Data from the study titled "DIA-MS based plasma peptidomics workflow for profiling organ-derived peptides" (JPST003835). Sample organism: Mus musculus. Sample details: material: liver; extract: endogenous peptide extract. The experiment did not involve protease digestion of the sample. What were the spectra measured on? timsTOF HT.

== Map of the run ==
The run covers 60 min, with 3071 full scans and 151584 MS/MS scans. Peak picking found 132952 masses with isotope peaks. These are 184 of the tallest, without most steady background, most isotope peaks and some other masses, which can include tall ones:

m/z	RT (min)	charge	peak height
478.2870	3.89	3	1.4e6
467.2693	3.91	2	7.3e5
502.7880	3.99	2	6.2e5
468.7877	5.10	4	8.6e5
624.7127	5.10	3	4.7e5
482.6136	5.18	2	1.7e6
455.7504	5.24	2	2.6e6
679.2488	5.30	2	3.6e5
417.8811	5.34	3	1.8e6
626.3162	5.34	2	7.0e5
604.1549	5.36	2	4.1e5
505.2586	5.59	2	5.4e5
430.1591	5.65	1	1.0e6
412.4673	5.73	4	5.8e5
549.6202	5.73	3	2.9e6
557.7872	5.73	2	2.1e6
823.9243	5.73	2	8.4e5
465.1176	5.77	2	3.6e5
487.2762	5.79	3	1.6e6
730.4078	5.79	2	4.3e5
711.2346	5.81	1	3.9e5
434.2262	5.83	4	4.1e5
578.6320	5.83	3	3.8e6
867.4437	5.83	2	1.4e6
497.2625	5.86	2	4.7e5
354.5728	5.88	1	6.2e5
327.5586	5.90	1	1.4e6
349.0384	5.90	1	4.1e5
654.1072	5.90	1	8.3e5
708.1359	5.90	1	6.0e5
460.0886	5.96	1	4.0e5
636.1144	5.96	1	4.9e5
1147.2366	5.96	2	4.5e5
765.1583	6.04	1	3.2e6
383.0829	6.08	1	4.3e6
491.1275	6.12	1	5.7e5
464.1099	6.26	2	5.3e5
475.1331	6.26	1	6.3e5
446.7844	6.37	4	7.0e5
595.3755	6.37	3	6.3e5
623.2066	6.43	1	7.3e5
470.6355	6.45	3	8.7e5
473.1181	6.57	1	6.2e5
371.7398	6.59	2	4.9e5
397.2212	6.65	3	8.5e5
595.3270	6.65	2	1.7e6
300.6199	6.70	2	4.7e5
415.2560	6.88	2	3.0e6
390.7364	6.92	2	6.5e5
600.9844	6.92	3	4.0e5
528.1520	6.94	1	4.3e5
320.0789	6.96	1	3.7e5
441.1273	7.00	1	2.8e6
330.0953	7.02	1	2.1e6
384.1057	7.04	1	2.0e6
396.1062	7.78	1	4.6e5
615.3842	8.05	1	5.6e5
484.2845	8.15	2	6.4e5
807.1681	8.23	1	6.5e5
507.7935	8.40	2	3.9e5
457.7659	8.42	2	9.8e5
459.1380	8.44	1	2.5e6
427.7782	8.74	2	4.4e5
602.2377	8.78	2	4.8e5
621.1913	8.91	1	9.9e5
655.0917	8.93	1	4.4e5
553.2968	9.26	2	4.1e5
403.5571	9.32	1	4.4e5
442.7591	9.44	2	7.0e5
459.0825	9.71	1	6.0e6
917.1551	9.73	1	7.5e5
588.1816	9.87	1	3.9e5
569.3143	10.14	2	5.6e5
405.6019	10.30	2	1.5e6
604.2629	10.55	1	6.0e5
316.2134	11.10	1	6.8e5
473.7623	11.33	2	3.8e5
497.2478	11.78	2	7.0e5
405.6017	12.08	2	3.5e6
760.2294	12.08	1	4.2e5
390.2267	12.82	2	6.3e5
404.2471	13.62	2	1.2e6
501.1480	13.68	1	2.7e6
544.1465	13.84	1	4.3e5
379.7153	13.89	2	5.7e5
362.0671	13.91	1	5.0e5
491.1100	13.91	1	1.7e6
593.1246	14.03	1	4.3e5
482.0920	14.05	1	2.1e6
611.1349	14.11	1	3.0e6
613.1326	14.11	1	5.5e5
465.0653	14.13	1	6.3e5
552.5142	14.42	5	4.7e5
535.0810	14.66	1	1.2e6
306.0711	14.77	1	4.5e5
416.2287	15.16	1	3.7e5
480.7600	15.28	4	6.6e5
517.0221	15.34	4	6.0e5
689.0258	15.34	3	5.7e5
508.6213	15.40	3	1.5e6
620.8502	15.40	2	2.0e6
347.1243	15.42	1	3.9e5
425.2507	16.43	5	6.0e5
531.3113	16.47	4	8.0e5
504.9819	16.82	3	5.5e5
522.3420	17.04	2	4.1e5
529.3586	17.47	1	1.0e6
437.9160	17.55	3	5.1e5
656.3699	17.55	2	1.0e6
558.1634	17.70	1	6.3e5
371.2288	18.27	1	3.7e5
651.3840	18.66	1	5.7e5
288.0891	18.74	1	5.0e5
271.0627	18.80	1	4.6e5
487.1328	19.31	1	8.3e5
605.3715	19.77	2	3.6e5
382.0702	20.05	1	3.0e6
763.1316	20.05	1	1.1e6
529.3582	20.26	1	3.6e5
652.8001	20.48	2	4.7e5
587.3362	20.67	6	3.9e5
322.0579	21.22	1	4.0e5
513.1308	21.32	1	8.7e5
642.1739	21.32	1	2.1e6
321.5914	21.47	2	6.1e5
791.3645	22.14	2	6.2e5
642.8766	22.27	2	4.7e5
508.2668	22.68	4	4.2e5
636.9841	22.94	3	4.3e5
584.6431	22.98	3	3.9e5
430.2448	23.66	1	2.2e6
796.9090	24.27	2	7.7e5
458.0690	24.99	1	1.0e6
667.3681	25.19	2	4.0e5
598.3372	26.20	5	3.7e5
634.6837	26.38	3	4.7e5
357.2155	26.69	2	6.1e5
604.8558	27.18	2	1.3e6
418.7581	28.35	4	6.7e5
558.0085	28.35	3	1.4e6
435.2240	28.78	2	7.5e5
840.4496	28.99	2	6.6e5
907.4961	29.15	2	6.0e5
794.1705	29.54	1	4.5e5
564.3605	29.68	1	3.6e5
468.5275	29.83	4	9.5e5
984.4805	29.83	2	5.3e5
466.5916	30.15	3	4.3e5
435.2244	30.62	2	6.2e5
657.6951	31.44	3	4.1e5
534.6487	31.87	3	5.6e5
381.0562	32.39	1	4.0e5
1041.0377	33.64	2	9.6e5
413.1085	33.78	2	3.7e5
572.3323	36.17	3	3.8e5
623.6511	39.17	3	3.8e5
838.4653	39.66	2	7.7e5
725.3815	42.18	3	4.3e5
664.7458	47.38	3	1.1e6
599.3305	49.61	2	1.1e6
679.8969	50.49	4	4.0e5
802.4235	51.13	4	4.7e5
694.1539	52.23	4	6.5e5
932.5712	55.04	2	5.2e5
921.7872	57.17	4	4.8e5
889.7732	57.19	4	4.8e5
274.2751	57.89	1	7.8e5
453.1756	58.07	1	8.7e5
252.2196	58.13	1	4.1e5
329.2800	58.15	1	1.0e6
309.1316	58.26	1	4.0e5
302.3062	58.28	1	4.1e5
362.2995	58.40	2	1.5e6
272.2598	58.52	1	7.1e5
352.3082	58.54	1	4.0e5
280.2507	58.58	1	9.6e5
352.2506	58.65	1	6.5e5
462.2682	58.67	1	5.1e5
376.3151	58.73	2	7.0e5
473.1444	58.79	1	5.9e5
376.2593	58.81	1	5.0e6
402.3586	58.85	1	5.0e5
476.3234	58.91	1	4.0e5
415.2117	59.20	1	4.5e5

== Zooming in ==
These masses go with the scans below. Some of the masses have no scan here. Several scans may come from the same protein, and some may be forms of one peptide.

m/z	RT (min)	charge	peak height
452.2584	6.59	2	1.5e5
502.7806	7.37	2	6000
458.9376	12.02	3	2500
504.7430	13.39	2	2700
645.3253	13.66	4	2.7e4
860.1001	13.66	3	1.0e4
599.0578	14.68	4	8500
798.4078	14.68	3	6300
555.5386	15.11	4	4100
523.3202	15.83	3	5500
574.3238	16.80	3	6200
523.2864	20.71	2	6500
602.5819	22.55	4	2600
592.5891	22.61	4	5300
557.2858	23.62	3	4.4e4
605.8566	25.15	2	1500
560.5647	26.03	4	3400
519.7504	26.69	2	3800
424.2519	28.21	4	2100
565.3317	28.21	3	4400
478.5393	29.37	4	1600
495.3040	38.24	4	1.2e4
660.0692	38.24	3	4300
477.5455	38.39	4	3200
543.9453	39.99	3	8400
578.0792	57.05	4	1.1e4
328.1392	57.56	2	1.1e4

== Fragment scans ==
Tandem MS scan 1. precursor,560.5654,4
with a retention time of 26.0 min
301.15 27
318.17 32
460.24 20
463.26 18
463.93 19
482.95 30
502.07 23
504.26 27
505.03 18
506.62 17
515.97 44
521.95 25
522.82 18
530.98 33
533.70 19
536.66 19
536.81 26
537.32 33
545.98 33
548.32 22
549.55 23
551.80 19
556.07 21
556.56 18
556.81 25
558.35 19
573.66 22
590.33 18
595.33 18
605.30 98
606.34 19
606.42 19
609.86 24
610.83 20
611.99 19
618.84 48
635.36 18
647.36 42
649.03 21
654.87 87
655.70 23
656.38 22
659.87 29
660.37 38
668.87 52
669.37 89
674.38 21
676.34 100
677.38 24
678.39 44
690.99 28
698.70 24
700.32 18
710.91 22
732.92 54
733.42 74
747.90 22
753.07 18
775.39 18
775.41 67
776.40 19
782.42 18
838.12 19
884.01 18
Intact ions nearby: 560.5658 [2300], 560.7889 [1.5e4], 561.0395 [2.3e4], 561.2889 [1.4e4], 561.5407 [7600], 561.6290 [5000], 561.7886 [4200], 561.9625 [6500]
Sequence: TSRFLRTPLYTKVATWGNK
Probability: 90%
Alternative assignments: none close
Ions assigned: 676.34 (y6+); 605.30 (y5+); 733.42 (b12++ isotope); 775.41 (y7+); 732.92 (b12++); 668.87 (b11++); 660.37 (b17+++); 318.17 (y3+); 659.87 (b11-H2O++); 301.15 (y3-NH3+); 504.26 (y4+); 536.81 (b9++); 556.07 (precursor-H2O++++)

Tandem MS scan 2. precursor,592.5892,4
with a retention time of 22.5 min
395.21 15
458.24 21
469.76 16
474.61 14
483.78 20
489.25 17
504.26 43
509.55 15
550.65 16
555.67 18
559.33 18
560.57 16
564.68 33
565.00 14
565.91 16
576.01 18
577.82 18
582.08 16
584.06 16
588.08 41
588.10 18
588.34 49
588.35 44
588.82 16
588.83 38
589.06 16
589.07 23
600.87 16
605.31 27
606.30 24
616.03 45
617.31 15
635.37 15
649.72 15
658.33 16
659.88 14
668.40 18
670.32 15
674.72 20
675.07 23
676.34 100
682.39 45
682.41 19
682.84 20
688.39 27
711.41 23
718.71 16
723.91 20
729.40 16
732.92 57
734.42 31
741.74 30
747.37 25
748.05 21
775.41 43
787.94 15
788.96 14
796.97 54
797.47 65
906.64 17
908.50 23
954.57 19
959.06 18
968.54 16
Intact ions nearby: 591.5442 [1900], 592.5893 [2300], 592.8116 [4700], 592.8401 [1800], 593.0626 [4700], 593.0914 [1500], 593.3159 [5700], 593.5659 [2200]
Against scan 1, the neutral mass is about 128.10 Da heavier. The peaks in common include scan 1's y4+, y5+, y6+ and y7+. Shifted by that mass, divided by the ion's charge: scan 1's b9++ to 600.87 (b10++ here), b11++ to 732.92 (b12++ here), b12++ to 796.97 (b13++ here).
Sequence: KTSRFLRTPLYTKVATWGNK
Probability: 90%
Alternative assignments: none close
Ions assigned: 676.34 (y6+); 797.47 (b13++ isotope); 732.92 (b12++); 796.97 (b13++); 588.34 (precursor-NH3++++); 682.39 (b11++); 588.35 (b15+++); 504.26 (y4+); 775.41 (y7+); 588.08 (precursor-H2O++++); 564.68 (b14+++); 605.31 (y5+); 458.24 (internal VATW); 723.91 (b12-H2O++); 600.87 (b10++); 658.33 (y6-H2O+); 560.57 (y19++++)

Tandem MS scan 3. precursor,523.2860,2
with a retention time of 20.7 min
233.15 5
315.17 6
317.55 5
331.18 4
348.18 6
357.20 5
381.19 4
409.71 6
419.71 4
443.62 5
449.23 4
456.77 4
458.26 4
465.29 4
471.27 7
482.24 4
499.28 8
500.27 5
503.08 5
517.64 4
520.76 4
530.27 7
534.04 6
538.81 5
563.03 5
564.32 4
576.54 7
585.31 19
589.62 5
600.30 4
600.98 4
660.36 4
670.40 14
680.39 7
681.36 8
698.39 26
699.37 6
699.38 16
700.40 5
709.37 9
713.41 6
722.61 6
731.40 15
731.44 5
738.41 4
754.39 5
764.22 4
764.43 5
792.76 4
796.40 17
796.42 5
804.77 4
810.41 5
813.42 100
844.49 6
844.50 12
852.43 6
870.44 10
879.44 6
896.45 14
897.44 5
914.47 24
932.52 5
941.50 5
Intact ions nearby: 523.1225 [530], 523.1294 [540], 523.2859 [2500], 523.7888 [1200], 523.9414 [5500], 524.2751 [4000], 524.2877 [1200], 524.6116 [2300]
Sequence: NSIRNLDTI
Probability: 99%
Alternative assignments: none close
Ions assigned: 813.42 (b7+); 698.39 (b6+); 914.47 (b8+); 585.31 (b5+); 796.40 (b7-NH3+); 731.40 (y6+); 670.40 (a6+); 896.45 (b8-H2O+); 681.36 (b6-NH3+); 680.39 (b6-H2O+); 471.27 (b4+); 844.49 (y7+); 348.18 (y3+); 713.41 (y6-H2O+); 233.15 (y2+); 897.44 (b8-NH3+); 357.20 (y6-H2O++); 449.23 (b8-NH3++)

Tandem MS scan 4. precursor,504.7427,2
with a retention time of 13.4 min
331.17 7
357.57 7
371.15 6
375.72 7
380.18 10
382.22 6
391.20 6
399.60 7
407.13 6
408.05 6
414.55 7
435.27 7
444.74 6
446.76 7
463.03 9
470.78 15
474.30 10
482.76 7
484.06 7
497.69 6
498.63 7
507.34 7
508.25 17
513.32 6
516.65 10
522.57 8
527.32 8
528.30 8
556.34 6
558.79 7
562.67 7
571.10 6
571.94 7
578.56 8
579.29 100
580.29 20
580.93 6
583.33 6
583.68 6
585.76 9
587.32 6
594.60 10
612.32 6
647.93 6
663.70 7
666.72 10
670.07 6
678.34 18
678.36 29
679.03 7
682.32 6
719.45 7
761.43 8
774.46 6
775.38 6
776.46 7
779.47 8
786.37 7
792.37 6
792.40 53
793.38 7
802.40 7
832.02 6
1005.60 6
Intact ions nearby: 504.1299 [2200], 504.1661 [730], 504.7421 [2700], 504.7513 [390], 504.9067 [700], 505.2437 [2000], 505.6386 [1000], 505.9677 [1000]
Sequence: SENVAERFG
Probability: 99%
Alternative assignments: none close
Ions assigned: 579.29 (y5+); 792.40 (y7+); 678.36 (y6+); 508.25 (y4+); 331.17 (y6-NH3++); 775.38 (y7-NH3+)

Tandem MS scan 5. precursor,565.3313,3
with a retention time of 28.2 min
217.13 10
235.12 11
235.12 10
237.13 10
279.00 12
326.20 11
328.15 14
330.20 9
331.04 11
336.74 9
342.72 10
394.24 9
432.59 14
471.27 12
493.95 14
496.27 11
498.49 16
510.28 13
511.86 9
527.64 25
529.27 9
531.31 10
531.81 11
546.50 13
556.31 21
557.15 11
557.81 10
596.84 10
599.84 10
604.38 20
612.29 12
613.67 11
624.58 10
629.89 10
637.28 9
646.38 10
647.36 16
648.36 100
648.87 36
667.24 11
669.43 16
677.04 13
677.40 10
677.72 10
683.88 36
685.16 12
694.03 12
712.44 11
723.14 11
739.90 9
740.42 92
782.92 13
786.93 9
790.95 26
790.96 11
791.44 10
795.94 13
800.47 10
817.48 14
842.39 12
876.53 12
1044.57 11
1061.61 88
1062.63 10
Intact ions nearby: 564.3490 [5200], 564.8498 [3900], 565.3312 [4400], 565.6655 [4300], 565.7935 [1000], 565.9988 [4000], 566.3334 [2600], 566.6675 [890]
Sequence: LTLAPHPFNVTISKR
Probability: 99%
Alternative assignments: none close
Ions assigned: 648.36 (y11++); 740.42 (y13++); 1061.61 (y9+); 683.88 (y12++); 790.95 (y14++); 527.64 (y14+++); 604.38 (y5+); 817.48 (y7+); 493.95 (y13+++); 496.27 (b9++); 1044.57 (y9-NH3+); 531.31 (y9++); 800.47 (y7-NH3+); 599.84 (y10++)

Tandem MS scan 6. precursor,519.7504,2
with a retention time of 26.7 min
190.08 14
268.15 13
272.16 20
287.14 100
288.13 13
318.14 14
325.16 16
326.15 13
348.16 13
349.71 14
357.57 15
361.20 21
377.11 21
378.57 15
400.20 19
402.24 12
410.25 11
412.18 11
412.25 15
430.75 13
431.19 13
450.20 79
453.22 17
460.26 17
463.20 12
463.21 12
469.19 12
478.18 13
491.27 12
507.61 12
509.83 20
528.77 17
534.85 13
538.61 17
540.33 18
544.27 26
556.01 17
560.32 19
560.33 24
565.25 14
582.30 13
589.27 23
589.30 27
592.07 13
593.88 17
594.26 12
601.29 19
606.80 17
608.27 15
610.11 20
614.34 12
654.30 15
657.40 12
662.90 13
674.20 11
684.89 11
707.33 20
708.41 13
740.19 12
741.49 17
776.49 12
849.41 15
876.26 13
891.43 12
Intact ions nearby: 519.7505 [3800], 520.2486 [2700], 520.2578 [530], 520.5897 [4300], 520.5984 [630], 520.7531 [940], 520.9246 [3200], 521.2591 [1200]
Sequence: AAAVFEYPGN
Probability: 90%
Alternative assignments: none close
Ions assigned: 287.14 (y3+); 450.20 (y4+); 589.30 (b6+); 460.26 (b5+); 849.41 (b8+); 190.08 (y2+)

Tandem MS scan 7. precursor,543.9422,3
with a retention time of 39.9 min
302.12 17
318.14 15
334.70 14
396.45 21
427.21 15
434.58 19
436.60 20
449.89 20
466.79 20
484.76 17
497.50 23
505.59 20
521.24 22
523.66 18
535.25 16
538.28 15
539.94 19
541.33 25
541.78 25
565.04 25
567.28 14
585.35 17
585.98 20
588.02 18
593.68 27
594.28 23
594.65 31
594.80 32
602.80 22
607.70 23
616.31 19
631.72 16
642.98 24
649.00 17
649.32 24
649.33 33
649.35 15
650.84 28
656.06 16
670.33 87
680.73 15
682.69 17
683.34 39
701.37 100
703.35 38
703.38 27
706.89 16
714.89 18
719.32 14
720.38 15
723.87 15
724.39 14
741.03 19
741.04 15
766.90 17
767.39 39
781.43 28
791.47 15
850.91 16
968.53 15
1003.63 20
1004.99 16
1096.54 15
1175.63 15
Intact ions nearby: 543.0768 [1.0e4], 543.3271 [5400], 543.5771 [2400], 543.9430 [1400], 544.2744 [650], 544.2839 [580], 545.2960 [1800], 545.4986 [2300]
Sequence: PMTLGYWDIRGLAH
Probability: 90%
Alternative assignments: none close
Ions assigned: 701.37 (y12++); 781.43 (y7+); 650.84 (y11++); 766.90 (y13++); 538.28 (precursor-NH3+++)

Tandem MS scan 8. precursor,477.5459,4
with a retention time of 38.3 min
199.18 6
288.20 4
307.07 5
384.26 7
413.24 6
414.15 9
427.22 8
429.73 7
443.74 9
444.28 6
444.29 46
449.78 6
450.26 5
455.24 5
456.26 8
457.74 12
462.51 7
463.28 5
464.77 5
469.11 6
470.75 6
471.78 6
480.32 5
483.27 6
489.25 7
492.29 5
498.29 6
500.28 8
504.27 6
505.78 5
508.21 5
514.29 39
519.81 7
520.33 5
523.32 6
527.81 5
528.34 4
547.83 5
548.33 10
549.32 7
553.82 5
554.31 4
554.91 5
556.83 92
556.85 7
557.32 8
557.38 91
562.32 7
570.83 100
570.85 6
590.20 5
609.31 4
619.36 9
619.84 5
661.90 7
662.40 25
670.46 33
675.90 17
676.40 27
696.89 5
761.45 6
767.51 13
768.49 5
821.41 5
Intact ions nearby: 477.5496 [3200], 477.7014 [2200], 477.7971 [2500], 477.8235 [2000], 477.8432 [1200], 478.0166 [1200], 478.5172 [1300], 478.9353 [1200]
Sequence: RRSKAEELGLPILGVLR
Probability: 90%
Alternative assignments: none close
Ions assigned: 570.83 (b10++); 557.38 (y5+); 444.29 (y4+); 514.29 (b9++); 670.46 (y6+); 676.40 (b12++ isotope); 675.90 (b12++); 767.51 (y7+); 619.36 (b11++); 384.26 (y7++); 562.32 (b10-NH3++); 413.24 (b11+++); 505.78 (b9-NH3++); 480.32 (internal PILGV); 288.20 (y2+); 528.34 (b4+)

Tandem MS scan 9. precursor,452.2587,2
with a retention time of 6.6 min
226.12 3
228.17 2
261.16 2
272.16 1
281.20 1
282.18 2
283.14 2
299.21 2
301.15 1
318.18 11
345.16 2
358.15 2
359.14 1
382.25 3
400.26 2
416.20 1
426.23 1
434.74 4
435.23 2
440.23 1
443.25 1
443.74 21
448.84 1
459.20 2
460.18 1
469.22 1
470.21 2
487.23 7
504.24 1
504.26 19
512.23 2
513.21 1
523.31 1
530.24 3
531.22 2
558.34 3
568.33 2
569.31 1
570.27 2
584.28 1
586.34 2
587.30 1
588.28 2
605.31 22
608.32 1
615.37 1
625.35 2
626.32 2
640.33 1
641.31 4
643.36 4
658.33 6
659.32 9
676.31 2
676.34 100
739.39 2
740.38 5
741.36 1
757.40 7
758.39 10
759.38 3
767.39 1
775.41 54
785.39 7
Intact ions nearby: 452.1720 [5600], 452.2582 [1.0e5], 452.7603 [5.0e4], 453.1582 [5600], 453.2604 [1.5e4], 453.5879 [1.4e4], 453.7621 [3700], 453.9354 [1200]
Relative to scan 1, this peptide measures about 1335.73 Da lighter. The peaks in common include that scan's y3+, y4+, y5+, y6+ and y7+.
Sequence: KVATWGNK
Probability: 99%
Alternative assignments: none close
Ions assigned: 676.34 (y6+); 775.41 (y7+); 605.31 (y5+); 443.74 (precursor-NH3++); 504.26 (y4+); 318.18 (y3+); 758.39 (y7-NH3+); 659.32 (y6-NH3+); 757.40 (b7+); 487.23 (y4-NH3+); 658.33 (y6-H2O+); 740.38 (b7-NH3+); 643.36 (b6+); 382.25 (b4-H2O+); 345.16 (internal TWG); 568.33 (b5-H2O+); 282.18 (b3-NH3+); 400.26 (b4+); 358.15 (internal WGN); 588.28 (y5-NH3+); 586.34 (b5+); 261.16 (y2+); 299.21 (b3+); 739.39 (b7-H2O+); 459.20 (internal TWGN); 625.35 (b6-H2O+); 228.17 (b2+); 443.25 (precursor-H2O++); 272.16 (internal VAT); 301.15 (y3-NH3+); 281.20 (b3-H2O+); 587.30 (y5-H2O+); 569.31 (b5-NH3+)

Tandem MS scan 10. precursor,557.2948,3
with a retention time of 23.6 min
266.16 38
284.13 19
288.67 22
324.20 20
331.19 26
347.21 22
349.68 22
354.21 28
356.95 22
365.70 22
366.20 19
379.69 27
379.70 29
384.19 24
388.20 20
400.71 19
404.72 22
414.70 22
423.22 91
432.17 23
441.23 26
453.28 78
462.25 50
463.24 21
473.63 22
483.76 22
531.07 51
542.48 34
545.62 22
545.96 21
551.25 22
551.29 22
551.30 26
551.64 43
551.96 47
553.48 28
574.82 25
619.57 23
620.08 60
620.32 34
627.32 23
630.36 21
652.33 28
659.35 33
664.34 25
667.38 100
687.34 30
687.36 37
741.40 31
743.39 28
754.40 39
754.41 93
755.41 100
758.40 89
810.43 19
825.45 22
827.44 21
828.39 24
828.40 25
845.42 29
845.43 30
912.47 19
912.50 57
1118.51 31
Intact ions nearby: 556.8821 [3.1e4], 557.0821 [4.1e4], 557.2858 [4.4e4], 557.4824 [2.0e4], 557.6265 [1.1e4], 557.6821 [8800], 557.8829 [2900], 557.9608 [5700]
Sequence: SARFPQASASDVVVVH
Probability: 99%
Alternative assignments: none close
Ions assigned: 667.38 (y6+); 754.41 (y7+); 423.22 (b8++); 758.40 (b7+); 453.28 (y4+); 462.25 (b4+); 687.36 (b6+); 1118.51 (b11+); 845.43 (b8+); 379.70 (b7++); 354.21 (y3+); 828.40 (b8-NH3+); 384.19 (internal PQAS); 551.29 (precursor-H2O+++); 825.45 (y8+); 414.70 (b8-NH3++); 551.25 (b11-NH3++); 912.47 (y9+)

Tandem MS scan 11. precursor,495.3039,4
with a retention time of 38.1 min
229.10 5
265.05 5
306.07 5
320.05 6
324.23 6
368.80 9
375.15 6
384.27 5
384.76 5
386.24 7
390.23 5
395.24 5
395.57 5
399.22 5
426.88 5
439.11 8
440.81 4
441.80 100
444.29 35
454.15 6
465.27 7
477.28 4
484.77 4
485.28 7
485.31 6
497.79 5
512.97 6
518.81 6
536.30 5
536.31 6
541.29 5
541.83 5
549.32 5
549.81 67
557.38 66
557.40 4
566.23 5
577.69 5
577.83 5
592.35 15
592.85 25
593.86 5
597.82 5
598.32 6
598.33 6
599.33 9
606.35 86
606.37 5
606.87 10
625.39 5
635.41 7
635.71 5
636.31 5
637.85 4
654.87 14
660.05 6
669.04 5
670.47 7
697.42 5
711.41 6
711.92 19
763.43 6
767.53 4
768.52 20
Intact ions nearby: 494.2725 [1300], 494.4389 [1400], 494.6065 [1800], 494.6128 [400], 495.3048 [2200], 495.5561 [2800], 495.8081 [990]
Relative to scan 8, the neutral mass is about 71.03 Da heavier. Shared peaks include scan 8's y4+, y5+, y6+ and y7++. Shifted by that mass, divided by the ion's charge: that scan's b9++ to 549.81 (b10++ here), b10++ to 606.35 (b11++ here), b11++ to 654.87 (b12++ here), b12++ to 711.41 (b13++ here).
Sequence: ARRSKAEELGLPILGVLR
Probability: 90%
Alternative assignments: none close
Ions assigned: 606.35 (b11++); 549.81 (b10++); 557.38 (y5+); 444.29 (y4+); 654.87 (b12++); 670.47 (y6+); 324.23 (internal LPI); 711.41 (b13++); 541.29 (b10-NH3++); 384.27 (y7++); 767.53 (y7+); 440.81 (y8++)

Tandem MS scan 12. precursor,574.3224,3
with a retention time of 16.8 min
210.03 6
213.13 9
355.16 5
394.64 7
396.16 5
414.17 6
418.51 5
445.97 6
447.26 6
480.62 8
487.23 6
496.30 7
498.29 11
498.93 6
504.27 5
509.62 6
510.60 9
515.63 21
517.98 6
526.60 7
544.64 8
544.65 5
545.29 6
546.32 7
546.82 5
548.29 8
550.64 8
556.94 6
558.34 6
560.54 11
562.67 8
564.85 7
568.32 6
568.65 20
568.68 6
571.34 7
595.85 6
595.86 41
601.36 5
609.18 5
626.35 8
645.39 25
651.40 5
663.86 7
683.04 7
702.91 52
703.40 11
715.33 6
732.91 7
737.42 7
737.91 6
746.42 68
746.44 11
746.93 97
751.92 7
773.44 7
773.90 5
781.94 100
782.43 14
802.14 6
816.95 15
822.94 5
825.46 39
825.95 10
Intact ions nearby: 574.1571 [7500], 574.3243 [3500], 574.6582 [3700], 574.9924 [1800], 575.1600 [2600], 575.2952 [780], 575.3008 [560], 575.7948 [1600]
Sequence: ASASDVVVVHGRRTPIG
Probability: 99%
Alternative assignments: none close
Ions assigned: 781.94 (y15++); 746.93 (y14++ isotope); 746.42 (y14++); 702.91 (y13++); 595.86 (y11++); 825.46 (y16++); 645.39 (y12++); 568.65 (precursor-NH3+++); 816.95 (y16-NH3++); 550.64 (y16+++); 546.32 (y10++); 737.42 (y14-H2O++); 568.32 (precursor-H2O+++); 414.17 (b5-H2O+); 447.26 (y8++); 737.91 (y14-NH3++)

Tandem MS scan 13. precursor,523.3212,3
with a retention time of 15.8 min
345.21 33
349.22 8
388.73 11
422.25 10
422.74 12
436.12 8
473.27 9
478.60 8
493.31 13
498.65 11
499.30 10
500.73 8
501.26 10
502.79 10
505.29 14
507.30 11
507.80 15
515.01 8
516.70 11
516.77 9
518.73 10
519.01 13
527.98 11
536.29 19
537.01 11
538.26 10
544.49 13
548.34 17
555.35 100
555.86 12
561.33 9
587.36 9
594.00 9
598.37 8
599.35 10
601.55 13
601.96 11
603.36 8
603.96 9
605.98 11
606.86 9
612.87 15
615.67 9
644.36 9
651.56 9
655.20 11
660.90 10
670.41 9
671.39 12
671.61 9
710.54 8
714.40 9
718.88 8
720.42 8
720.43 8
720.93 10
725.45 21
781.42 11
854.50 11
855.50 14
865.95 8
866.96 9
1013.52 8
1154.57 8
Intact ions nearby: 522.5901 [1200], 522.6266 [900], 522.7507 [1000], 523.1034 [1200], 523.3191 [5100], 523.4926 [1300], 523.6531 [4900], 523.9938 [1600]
Sequence: KTKDIKEGIPLPTK
Probability: 99%
Alternative assignments: none close
Ions assigned: 555.35 (y5+); 345.21 (y3+); 725.45 (y7+); 548.34 (y10++); 854.50 (y8+); 507.30 (b9++); 422.25 (b7++); 720.93 (y13++ isotope); 660.90 (b12++); 473.27 (b4+); 720.42 (y13++); 603.36 (b11-H2O++); 349.22 (b6-NH3++)

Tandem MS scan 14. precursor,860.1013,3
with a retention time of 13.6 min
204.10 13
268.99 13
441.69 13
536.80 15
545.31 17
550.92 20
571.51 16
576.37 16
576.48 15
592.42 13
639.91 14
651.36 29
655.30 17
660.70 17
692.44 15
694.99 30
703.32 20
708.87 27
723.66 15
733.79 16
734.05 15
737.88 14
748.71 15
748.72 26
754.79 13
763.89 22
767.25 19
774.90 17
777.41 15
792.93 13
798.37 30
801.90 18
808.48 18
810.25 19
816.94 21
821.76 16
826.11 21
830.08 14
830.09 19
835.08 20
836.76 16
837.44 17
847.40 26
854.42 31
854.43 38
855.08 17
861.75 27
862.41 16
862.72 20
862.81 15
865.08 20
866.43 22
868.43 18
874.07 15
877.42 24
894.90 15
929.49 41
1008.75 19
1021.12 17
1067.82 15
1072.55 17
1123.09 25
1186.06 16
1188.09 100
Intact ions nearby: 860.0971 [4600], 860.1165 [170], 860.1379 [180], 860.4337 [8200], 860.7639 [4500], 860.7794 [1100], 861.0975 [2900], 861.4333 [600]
Sequence: DKGDKKTITVSQDEGVRPSTTMQG
Probability: 90%
Alternative assignments: none close
Ions assigned: 1188.09 (b22++); 929.49 (b17++); 854.42 (precursor-NH3+++); 651.36 (b12++); 708.87 (b13++); 877.42 (y8+); 703.32 (y13++); 801.90 (b15++); 821.76 (y23+++)

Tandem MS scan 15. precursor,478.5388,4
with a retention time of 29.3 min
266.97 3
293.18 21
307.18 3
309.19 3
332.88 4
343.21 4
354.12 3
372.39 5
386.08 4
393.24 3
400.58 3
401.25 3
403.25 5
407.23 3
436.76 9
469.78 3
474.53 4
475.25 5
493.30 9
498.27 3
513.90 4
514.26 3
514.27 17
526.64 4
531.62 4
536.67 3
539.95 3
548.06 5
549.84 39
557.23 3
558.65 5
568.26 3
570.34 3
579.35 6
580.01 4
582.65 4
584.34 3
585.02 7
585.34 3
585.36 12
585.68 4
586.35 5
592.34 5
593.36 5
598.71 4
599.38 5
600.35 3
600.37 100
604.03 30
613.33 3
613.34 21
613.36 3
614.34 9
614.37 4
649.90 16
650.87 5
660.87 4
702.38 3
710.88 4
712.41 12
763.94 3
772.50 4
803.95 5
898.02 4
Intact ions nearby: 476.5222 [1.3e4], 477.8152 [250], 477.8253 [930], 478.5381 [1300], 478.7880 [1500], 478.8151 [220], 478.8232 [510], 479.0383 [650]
Sequence: TGARQVVTLLNELKRRG
Probability: 99%
Alternative assignments: none close
Ions assigned: 600.37 (y10++); 549.84 (y9++); 604.03 (y16+++); 613.34 (b6+); 514.27 (b5+); 649.90 (y11++); 712.41 (b7+); 436.76 (y7++); 493.30 (y8++); 585.02 (y15+++); 400.58 (y10+++); 407.23 (b8++); 307.18 (b6++)

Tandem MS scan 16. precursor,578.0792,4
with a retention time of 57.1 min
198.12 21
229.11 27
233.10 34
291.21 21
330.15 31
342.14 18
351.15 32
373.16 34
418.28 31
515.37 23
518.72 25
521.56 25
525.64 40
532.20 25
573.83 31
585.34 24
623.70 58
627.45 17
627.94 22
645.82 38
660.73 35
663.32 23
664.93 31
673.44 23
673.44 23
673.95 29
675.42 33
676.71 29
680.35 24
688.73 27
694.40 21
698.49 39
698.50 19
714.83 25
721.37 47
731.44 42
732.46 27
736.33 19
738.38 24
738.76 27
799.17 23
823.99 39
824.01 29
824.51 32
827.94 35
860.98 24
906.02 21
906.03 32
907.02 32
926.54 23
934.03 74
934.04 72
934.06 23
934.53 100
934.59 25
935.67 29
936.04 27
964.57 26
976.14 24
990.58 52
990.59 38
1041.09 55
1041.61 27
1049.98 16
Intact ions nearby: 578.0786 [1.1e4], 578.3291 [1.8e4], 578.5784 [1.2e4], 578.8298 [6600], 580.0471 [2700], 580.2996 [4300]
Sequence: PMTLGYWDIRGLAHAIRLLL
Probability: 90%
Alternative assignments: none close
Ions assigned: 934.04 (y16++); 1041.09 (y18++); 990.58 (y17++); 823.99 (y14++); 698.49 (y6+); 645.82 (b11++); 660.73 (y17+++); 573.83 (precursor-NH3++++); 664.93 (y12-NH3++); 330.15 (b3+); 418.28 (y7++); 673.95 (y12++ isotope); 673.44 (y12++); 663.32 (b6+); 694.40 (y18+++); 627.45 (y5+)

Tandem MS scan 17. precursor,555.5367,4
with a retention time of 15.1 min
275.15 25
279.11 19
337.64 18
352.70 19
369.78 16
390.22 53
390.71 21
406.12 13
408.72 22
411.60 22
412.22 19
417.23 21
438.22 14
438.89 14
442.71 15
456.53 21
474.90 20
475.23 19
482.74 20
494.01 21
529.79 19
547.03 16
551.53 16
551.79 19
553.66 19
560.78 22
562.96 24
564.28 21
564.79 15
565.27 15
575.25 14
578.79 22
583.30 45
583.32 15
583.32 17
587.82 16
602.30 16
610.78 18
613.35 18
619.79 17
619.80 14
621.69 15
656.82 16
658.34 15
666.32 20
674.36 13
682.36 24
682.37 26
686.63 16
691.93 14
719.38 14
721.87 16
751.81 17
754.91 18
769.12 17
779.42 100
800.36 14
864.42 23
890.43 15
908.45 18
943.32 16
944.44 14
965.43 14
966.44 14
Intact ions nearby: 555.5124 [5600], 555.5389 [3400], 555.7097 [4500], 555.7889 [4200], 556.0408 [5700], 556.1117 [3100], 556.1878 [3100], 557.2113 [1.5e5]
Sequence: GKYKYEDKDGKQPVGRFFG
Probability: 90%
Alternative assignments: none close
Ions assigned: 779.42 (y7+); 390.22 (y7++); 583.30 (y5+); 682.36 (y6+); 564.28 (b9++); 583.32 (internal KYKY); 656.82 (b11++); 442.71 (b7++); 890.43 (y8-NH3+); 438.22 (b11+++)

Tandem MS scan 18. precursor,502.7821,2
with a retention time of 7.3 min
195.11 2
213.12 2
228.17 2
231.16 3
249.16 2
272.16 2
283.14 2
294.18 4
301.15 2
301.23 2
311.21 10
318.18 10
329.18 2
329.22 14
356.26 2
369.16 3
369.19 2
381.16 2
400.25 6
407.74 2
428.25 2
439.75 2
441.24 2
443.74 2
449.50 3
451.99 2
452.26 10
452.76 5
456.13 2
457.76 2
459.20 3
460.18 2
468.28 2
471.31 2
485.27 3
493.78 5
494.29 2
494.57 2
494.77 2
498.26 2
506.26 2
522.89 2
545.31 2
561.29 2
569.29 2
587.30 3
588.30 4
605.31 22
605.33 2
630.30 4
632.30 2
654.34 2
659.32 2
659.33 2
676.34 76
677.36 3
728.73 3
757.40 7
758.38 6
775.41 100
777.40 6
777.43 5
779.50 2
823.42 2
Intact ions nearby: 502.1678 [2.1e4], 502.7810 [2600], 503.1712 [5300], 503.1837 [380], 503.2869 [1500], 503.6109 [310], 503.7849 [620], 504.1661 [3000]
Against scan 9, the neutral mass is about 101.05 Da heavier. Recurring here: that scan's y3+, y5+, y6+ and y7+. Moved by the same mass: that scan's b2+ to 329.22 (b3+ here), b3+ to 400.25 (b4+ here).
Sequence: TKVATWGNK
Probability: 99%
Alternative assignments: none close
Ions assigned: 775.41 (y7+); 676.34 (y6+); 605.31 (y5+); 329.22 (b3+); 318.18 (y3+); 452.26 (y8++); 311.21 (b3-H2O+); 757.40 (y7-H2O+); 758.38 (y7-NH3+); 400.25 (b4+); 493.78 (precursor-H2O++); 587.30 (y5-H2O+); 459.20 (internal TWGN); 443.74 (y8-NH3++); 213.12 (b2-NH3+); 659.32 (y6-NH3+); 228.17 (internal KV); 301.15 (y3-NH3+); 301.23 (a3+)

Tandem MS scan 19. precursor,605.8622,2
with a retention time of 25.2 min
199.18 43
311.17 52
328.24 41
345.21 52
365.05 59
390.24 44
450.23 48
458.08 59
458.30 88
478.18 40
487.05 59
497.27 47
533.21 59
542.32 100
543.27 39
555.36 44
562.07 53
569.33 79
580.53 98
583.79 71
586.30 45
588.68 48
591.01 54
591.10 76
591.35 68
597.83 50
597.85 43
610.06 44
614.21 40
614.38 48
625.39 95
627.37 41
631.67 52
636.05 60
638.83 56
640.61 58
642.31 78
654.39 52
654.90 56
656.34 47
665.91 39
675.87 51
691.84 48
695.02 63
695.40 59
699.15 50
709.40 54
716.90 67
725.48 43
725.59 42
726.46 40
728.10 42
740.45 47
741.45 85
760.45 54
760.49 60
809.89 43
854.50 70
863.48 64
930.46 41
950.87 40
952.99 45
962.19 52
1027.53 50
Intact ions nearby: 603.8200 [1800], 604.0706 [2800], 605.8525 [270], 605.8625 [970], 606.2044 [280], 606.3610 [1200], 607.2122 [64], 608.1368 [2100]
Sequence: DIKEGIPLPTK
Probability: 45%
Alternative assignments: none close
Ions assigned: 458.30 (y4+); 854.50 (y8+); 345.21 (y3+); 555.36 (y5+); 543.27 (b5+)

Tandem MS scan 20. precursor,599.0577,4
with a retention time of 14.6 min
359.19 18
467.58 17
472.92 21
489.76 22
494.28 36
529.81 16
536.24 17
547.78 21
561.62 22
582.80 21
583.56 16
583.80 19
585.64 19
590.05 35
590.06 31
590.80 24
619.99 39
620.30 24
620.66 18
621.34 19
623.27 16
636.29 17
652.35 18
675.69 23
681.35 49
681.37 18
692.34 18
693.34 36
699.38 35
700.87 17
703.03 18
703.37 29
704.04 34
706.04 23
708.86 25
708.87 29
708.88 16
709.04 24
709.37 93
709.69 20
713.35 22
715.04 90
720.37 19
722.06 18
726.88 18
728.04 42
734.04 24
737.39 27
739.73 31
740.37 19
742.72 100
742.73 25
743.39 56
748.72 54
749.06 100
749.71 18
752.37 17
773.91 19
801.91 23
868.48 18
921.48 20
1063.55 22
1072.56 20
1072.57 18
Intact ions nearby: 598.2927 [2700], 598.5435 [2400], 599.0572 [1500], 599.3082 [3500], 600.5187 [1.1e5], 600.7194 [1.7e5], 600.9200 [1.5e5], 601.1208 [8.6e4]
Relative to scan 14, the neutral mass is about 185.08 Da lighter. Recurring here: scan 14's b13++ and b15++. Moved by the same mass: scan 14's y8+ to 692.34 (y6+ here).
Sequence: DKGDKKTITVSQDEGVRPSTTM
Probability: 90%
Alternative assignments: none close
Ions assigned: 749.06 (b21+++ isotope); 715.04 (b20+++); 748.72 (b21+++); 681.35 (b19+++); 619.99 (b17+++); 494.28 (b9++); 708.87 (b13++); 801.91 (b15++); 1063.55 (b20-NH3++); 472.92 (b13+++); 868.48 (b8-H2O+); 692.34 (y6+); 652.35 (b18+++); 536.24 (y5+)

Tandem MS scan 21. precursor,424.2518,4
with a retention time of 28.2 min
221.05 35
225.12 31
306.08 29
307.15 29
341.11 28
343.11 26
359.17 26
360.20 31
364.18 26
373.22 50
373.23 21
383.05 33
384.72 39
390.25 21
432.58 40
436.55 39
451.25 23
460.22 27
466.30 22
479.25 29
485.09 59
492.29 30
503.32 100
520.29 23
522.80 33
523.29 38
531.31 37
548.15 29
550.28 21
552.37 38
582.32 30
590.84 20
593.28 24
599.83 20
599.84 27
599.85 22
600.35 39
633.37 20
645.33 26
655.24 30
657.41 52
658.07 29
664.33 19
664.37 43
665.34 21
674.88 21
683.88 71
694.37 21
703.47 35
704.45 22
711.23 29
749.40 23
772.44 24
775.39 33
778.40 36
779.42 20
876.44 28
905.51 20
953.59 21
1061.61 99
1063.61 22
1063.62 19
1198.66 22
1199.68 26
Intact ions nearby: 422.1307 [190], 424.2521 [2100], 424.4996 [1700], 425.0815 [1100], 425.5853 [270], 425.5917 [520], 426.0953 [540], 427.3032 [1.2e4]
The same neutral mass as scan 5, at another charge and at about the same time. The peaks in common include scan 5's y9+, y9++, y10++ and y12++.
Sequence: LTLAPHPFNVTISKR
Probability: 90%
Alternative assignments: none close
Ions assigned: 503.32 (y4+); 1061.61 (y9+); 683.88 (y12++); 373.22 (y3-NH3+); 432.58 (y11+++); 531.31 (y9++); 522.80 (y9-NH3++); 359.17 (internal PFN); 593.28 (internal PHPFN); 1198.66 (y10+); 390.25 (y3+); 674.88 (y12-H2O++); 599.83 (y10++); 590.84 (y10-H2O++); 633.37 (b6+)

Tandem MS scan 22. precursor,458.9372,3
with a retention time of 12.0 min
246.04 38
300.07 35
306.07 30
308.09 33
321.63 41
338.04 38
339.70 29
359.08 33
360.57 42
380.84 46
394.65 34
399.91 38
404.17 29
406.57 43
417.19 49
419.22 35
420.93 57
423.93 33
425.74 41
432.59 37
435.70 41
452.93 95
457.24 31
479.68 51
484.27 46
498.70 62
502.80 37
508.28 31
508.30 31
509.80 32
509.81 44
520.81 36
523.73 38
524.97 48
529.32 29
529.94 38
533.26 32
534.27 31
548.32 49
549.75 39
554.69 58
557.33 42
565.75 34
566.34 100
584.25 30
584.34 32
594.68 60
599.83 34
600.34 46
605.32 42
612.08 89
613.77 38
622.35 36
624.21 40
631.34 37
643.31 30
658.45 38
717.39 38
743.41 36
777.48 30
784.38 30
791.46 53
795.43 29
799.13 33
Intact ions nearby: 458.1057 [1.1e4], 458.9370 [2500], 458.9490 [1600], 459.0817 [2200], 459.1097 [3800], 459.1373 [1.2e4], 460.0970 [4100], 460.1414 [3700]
Sequence: DKINLSQKKTSL
Probability: 35%
Alternative assignments: none close
Ions assigned: 566.34 (y10++); 452.93 (precursor-H2O+++); 791.46 (y7+); 557.33 (y10-H2O++); 622.35 (b11++); 584.34 (b5+); 509.80 (y9++)

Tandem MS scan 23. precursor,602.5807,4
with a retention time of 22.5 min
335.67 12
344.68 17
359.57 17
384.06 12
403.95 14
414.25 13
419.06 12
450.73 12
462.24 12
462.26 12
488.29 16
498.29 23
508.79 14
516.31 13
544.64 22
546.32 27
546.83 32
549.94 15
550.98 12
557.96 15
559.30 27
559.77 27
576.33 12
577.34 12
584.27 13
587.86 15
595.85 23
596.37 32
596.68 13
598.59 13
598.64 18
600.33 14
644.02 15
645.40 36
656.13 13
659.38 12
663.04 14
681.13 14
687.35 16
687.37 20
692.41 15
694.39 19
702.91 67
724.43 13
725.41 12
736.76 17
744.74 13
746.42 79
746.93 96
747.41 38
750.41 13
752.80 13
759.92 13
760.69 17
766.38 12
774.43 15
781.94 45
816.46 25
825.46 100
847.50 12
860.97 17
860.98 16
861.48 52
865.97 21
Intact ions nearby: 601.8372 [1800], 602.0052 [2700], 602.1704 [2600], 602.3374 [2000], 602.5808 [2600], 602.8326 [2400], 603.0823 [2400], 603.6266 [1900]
Against scan 12, the neutral mass is about 686.35 Da heavier. The peaks in common include scan 12's y10++, y11++, y12++, y13++, y14++, y15++ and y16++.
Sequence: SARFPQASASDVVVVHGRRTPIG
Probability: 99%
Alternative assignments: none close
Ions assigned: 825.46 (y16++); 746.93 (y14++ isotope); 746.42 (y14++); 702.91 (y13++); 781.94 (y15++); 645.40 (y12++); 546.83 (y10++ isotope); 546.32 (y10++); 559.30 (b5+); 559.77 (b11++); 816.46 (y16-H2O++); 595.85 (y11++); 694.39 (y13-NH3++); 860.98 (y17++); 687.35 (b6+); 750.41 (y21+++); 462.24 (b4+); 335.67 (b6-NH3++)

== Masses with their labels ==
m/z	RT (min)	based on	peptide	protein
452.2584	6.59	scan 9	KVATWGNK	Gstm4
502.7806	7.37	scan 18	TKVATWGNK	Gstm4
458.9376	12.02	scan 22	DKINLSQKKTSL (only a guess)	Copb1, if the peptide is right
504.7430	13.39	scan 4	SENVAERFG	Acaa1a (or a close relative)
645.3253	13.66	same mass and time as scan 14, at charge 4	DKGDKKTITVSQDEGVRPSTTMQG	Acaa1a (or a close relative)
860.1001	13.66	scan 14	DKGDKKTITVSQDEGVRPSTTMQG	Acaa1a (or a close relative)
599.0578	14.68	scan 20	DKGDKKTITVSQDEGVRPSTTM	Acaa1a (or a close relative)
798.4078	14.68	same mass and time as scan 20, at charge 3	DKGDKKTITVSQDEGVRPSTTM	Acaa1a (or a close relative)
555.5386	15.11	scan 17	GKYKYEDKDGKQPVGRFFG	Akr7a2
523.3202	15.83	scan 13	KTKDIKEGIPLPTK	Mrpl11
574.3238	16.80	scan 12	ASASDVVVVHGRRTPIG	Acaa1a (or a close relative)
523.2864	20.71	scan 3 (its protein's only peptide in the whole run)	NSIRNLDTI	Atxn10 (rests on one peptide)
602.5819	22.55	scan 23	SARFPQASASDVVVVHGRRTPIG	Acaa1a
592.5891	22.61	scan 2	KTSRFLRTPLYTKVATWGNK	Gstm4
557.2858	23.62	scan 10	SARFPQASASDVVVVH	Acaa1a
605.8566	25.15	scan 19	DIKEGIPLPTK (only a guess)	Mrpl11, if the peptide is right
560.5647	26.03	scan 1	TSRFLRTPLYTKVATWGNK	Gstm4
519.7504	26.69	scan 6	AAAVFEYPGN	Acaa1a (or a close relative)
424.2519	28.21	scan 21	LTLAPHPFNVTISKR	Cyp2u1
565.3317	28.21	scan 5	LTLAPHPFNVTISKR	Cyp2u1
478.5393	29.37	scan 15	TGARQVVTLLNELKRRG	Acaa1a (or a close relative)
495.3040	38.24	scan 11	ARRSKAEELGLPILGVLR	Acaa1a (or a close relative)
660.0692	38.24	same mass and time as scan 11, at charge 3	ARRSKAEELGLPILGVLR	Acaa1a (or a close relative)
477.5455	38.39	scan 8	RRSKAEELGLPILGVLR	Acaa1a (or a close relative)
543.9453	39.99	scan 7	PMTLGYWDIRGLAH	Gstm4 (or a close relative)
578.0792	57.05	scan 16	PMTLGYWDIRGLAHAIRLLL	Gstm4 (or a close relative)
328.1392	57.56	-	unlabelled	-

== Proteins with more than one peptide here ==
- Scans 1, 2, 7, 9, 16 and 18: 6 peptides of Glutathione S-transferase Mu 4 (Gstm4, Q8R5I6). These scans cover residues 2-21 and 199-218 of its 218 residues. 2 of the peptides could also come from a close relative.
- Scans 4, 6, 8, 10, 11, 12, 14, 15, 20 and 23: 10 peptides of 3-ketoacyl-CoA thiolase A, peroxisomal (Acaa1a, Q921H8). These scans cover residues 27-49, 185-193, 233-256, 288-305, 382-398 and 415-424 of its 424 residues. 8 of the peptides could also come from a close relative.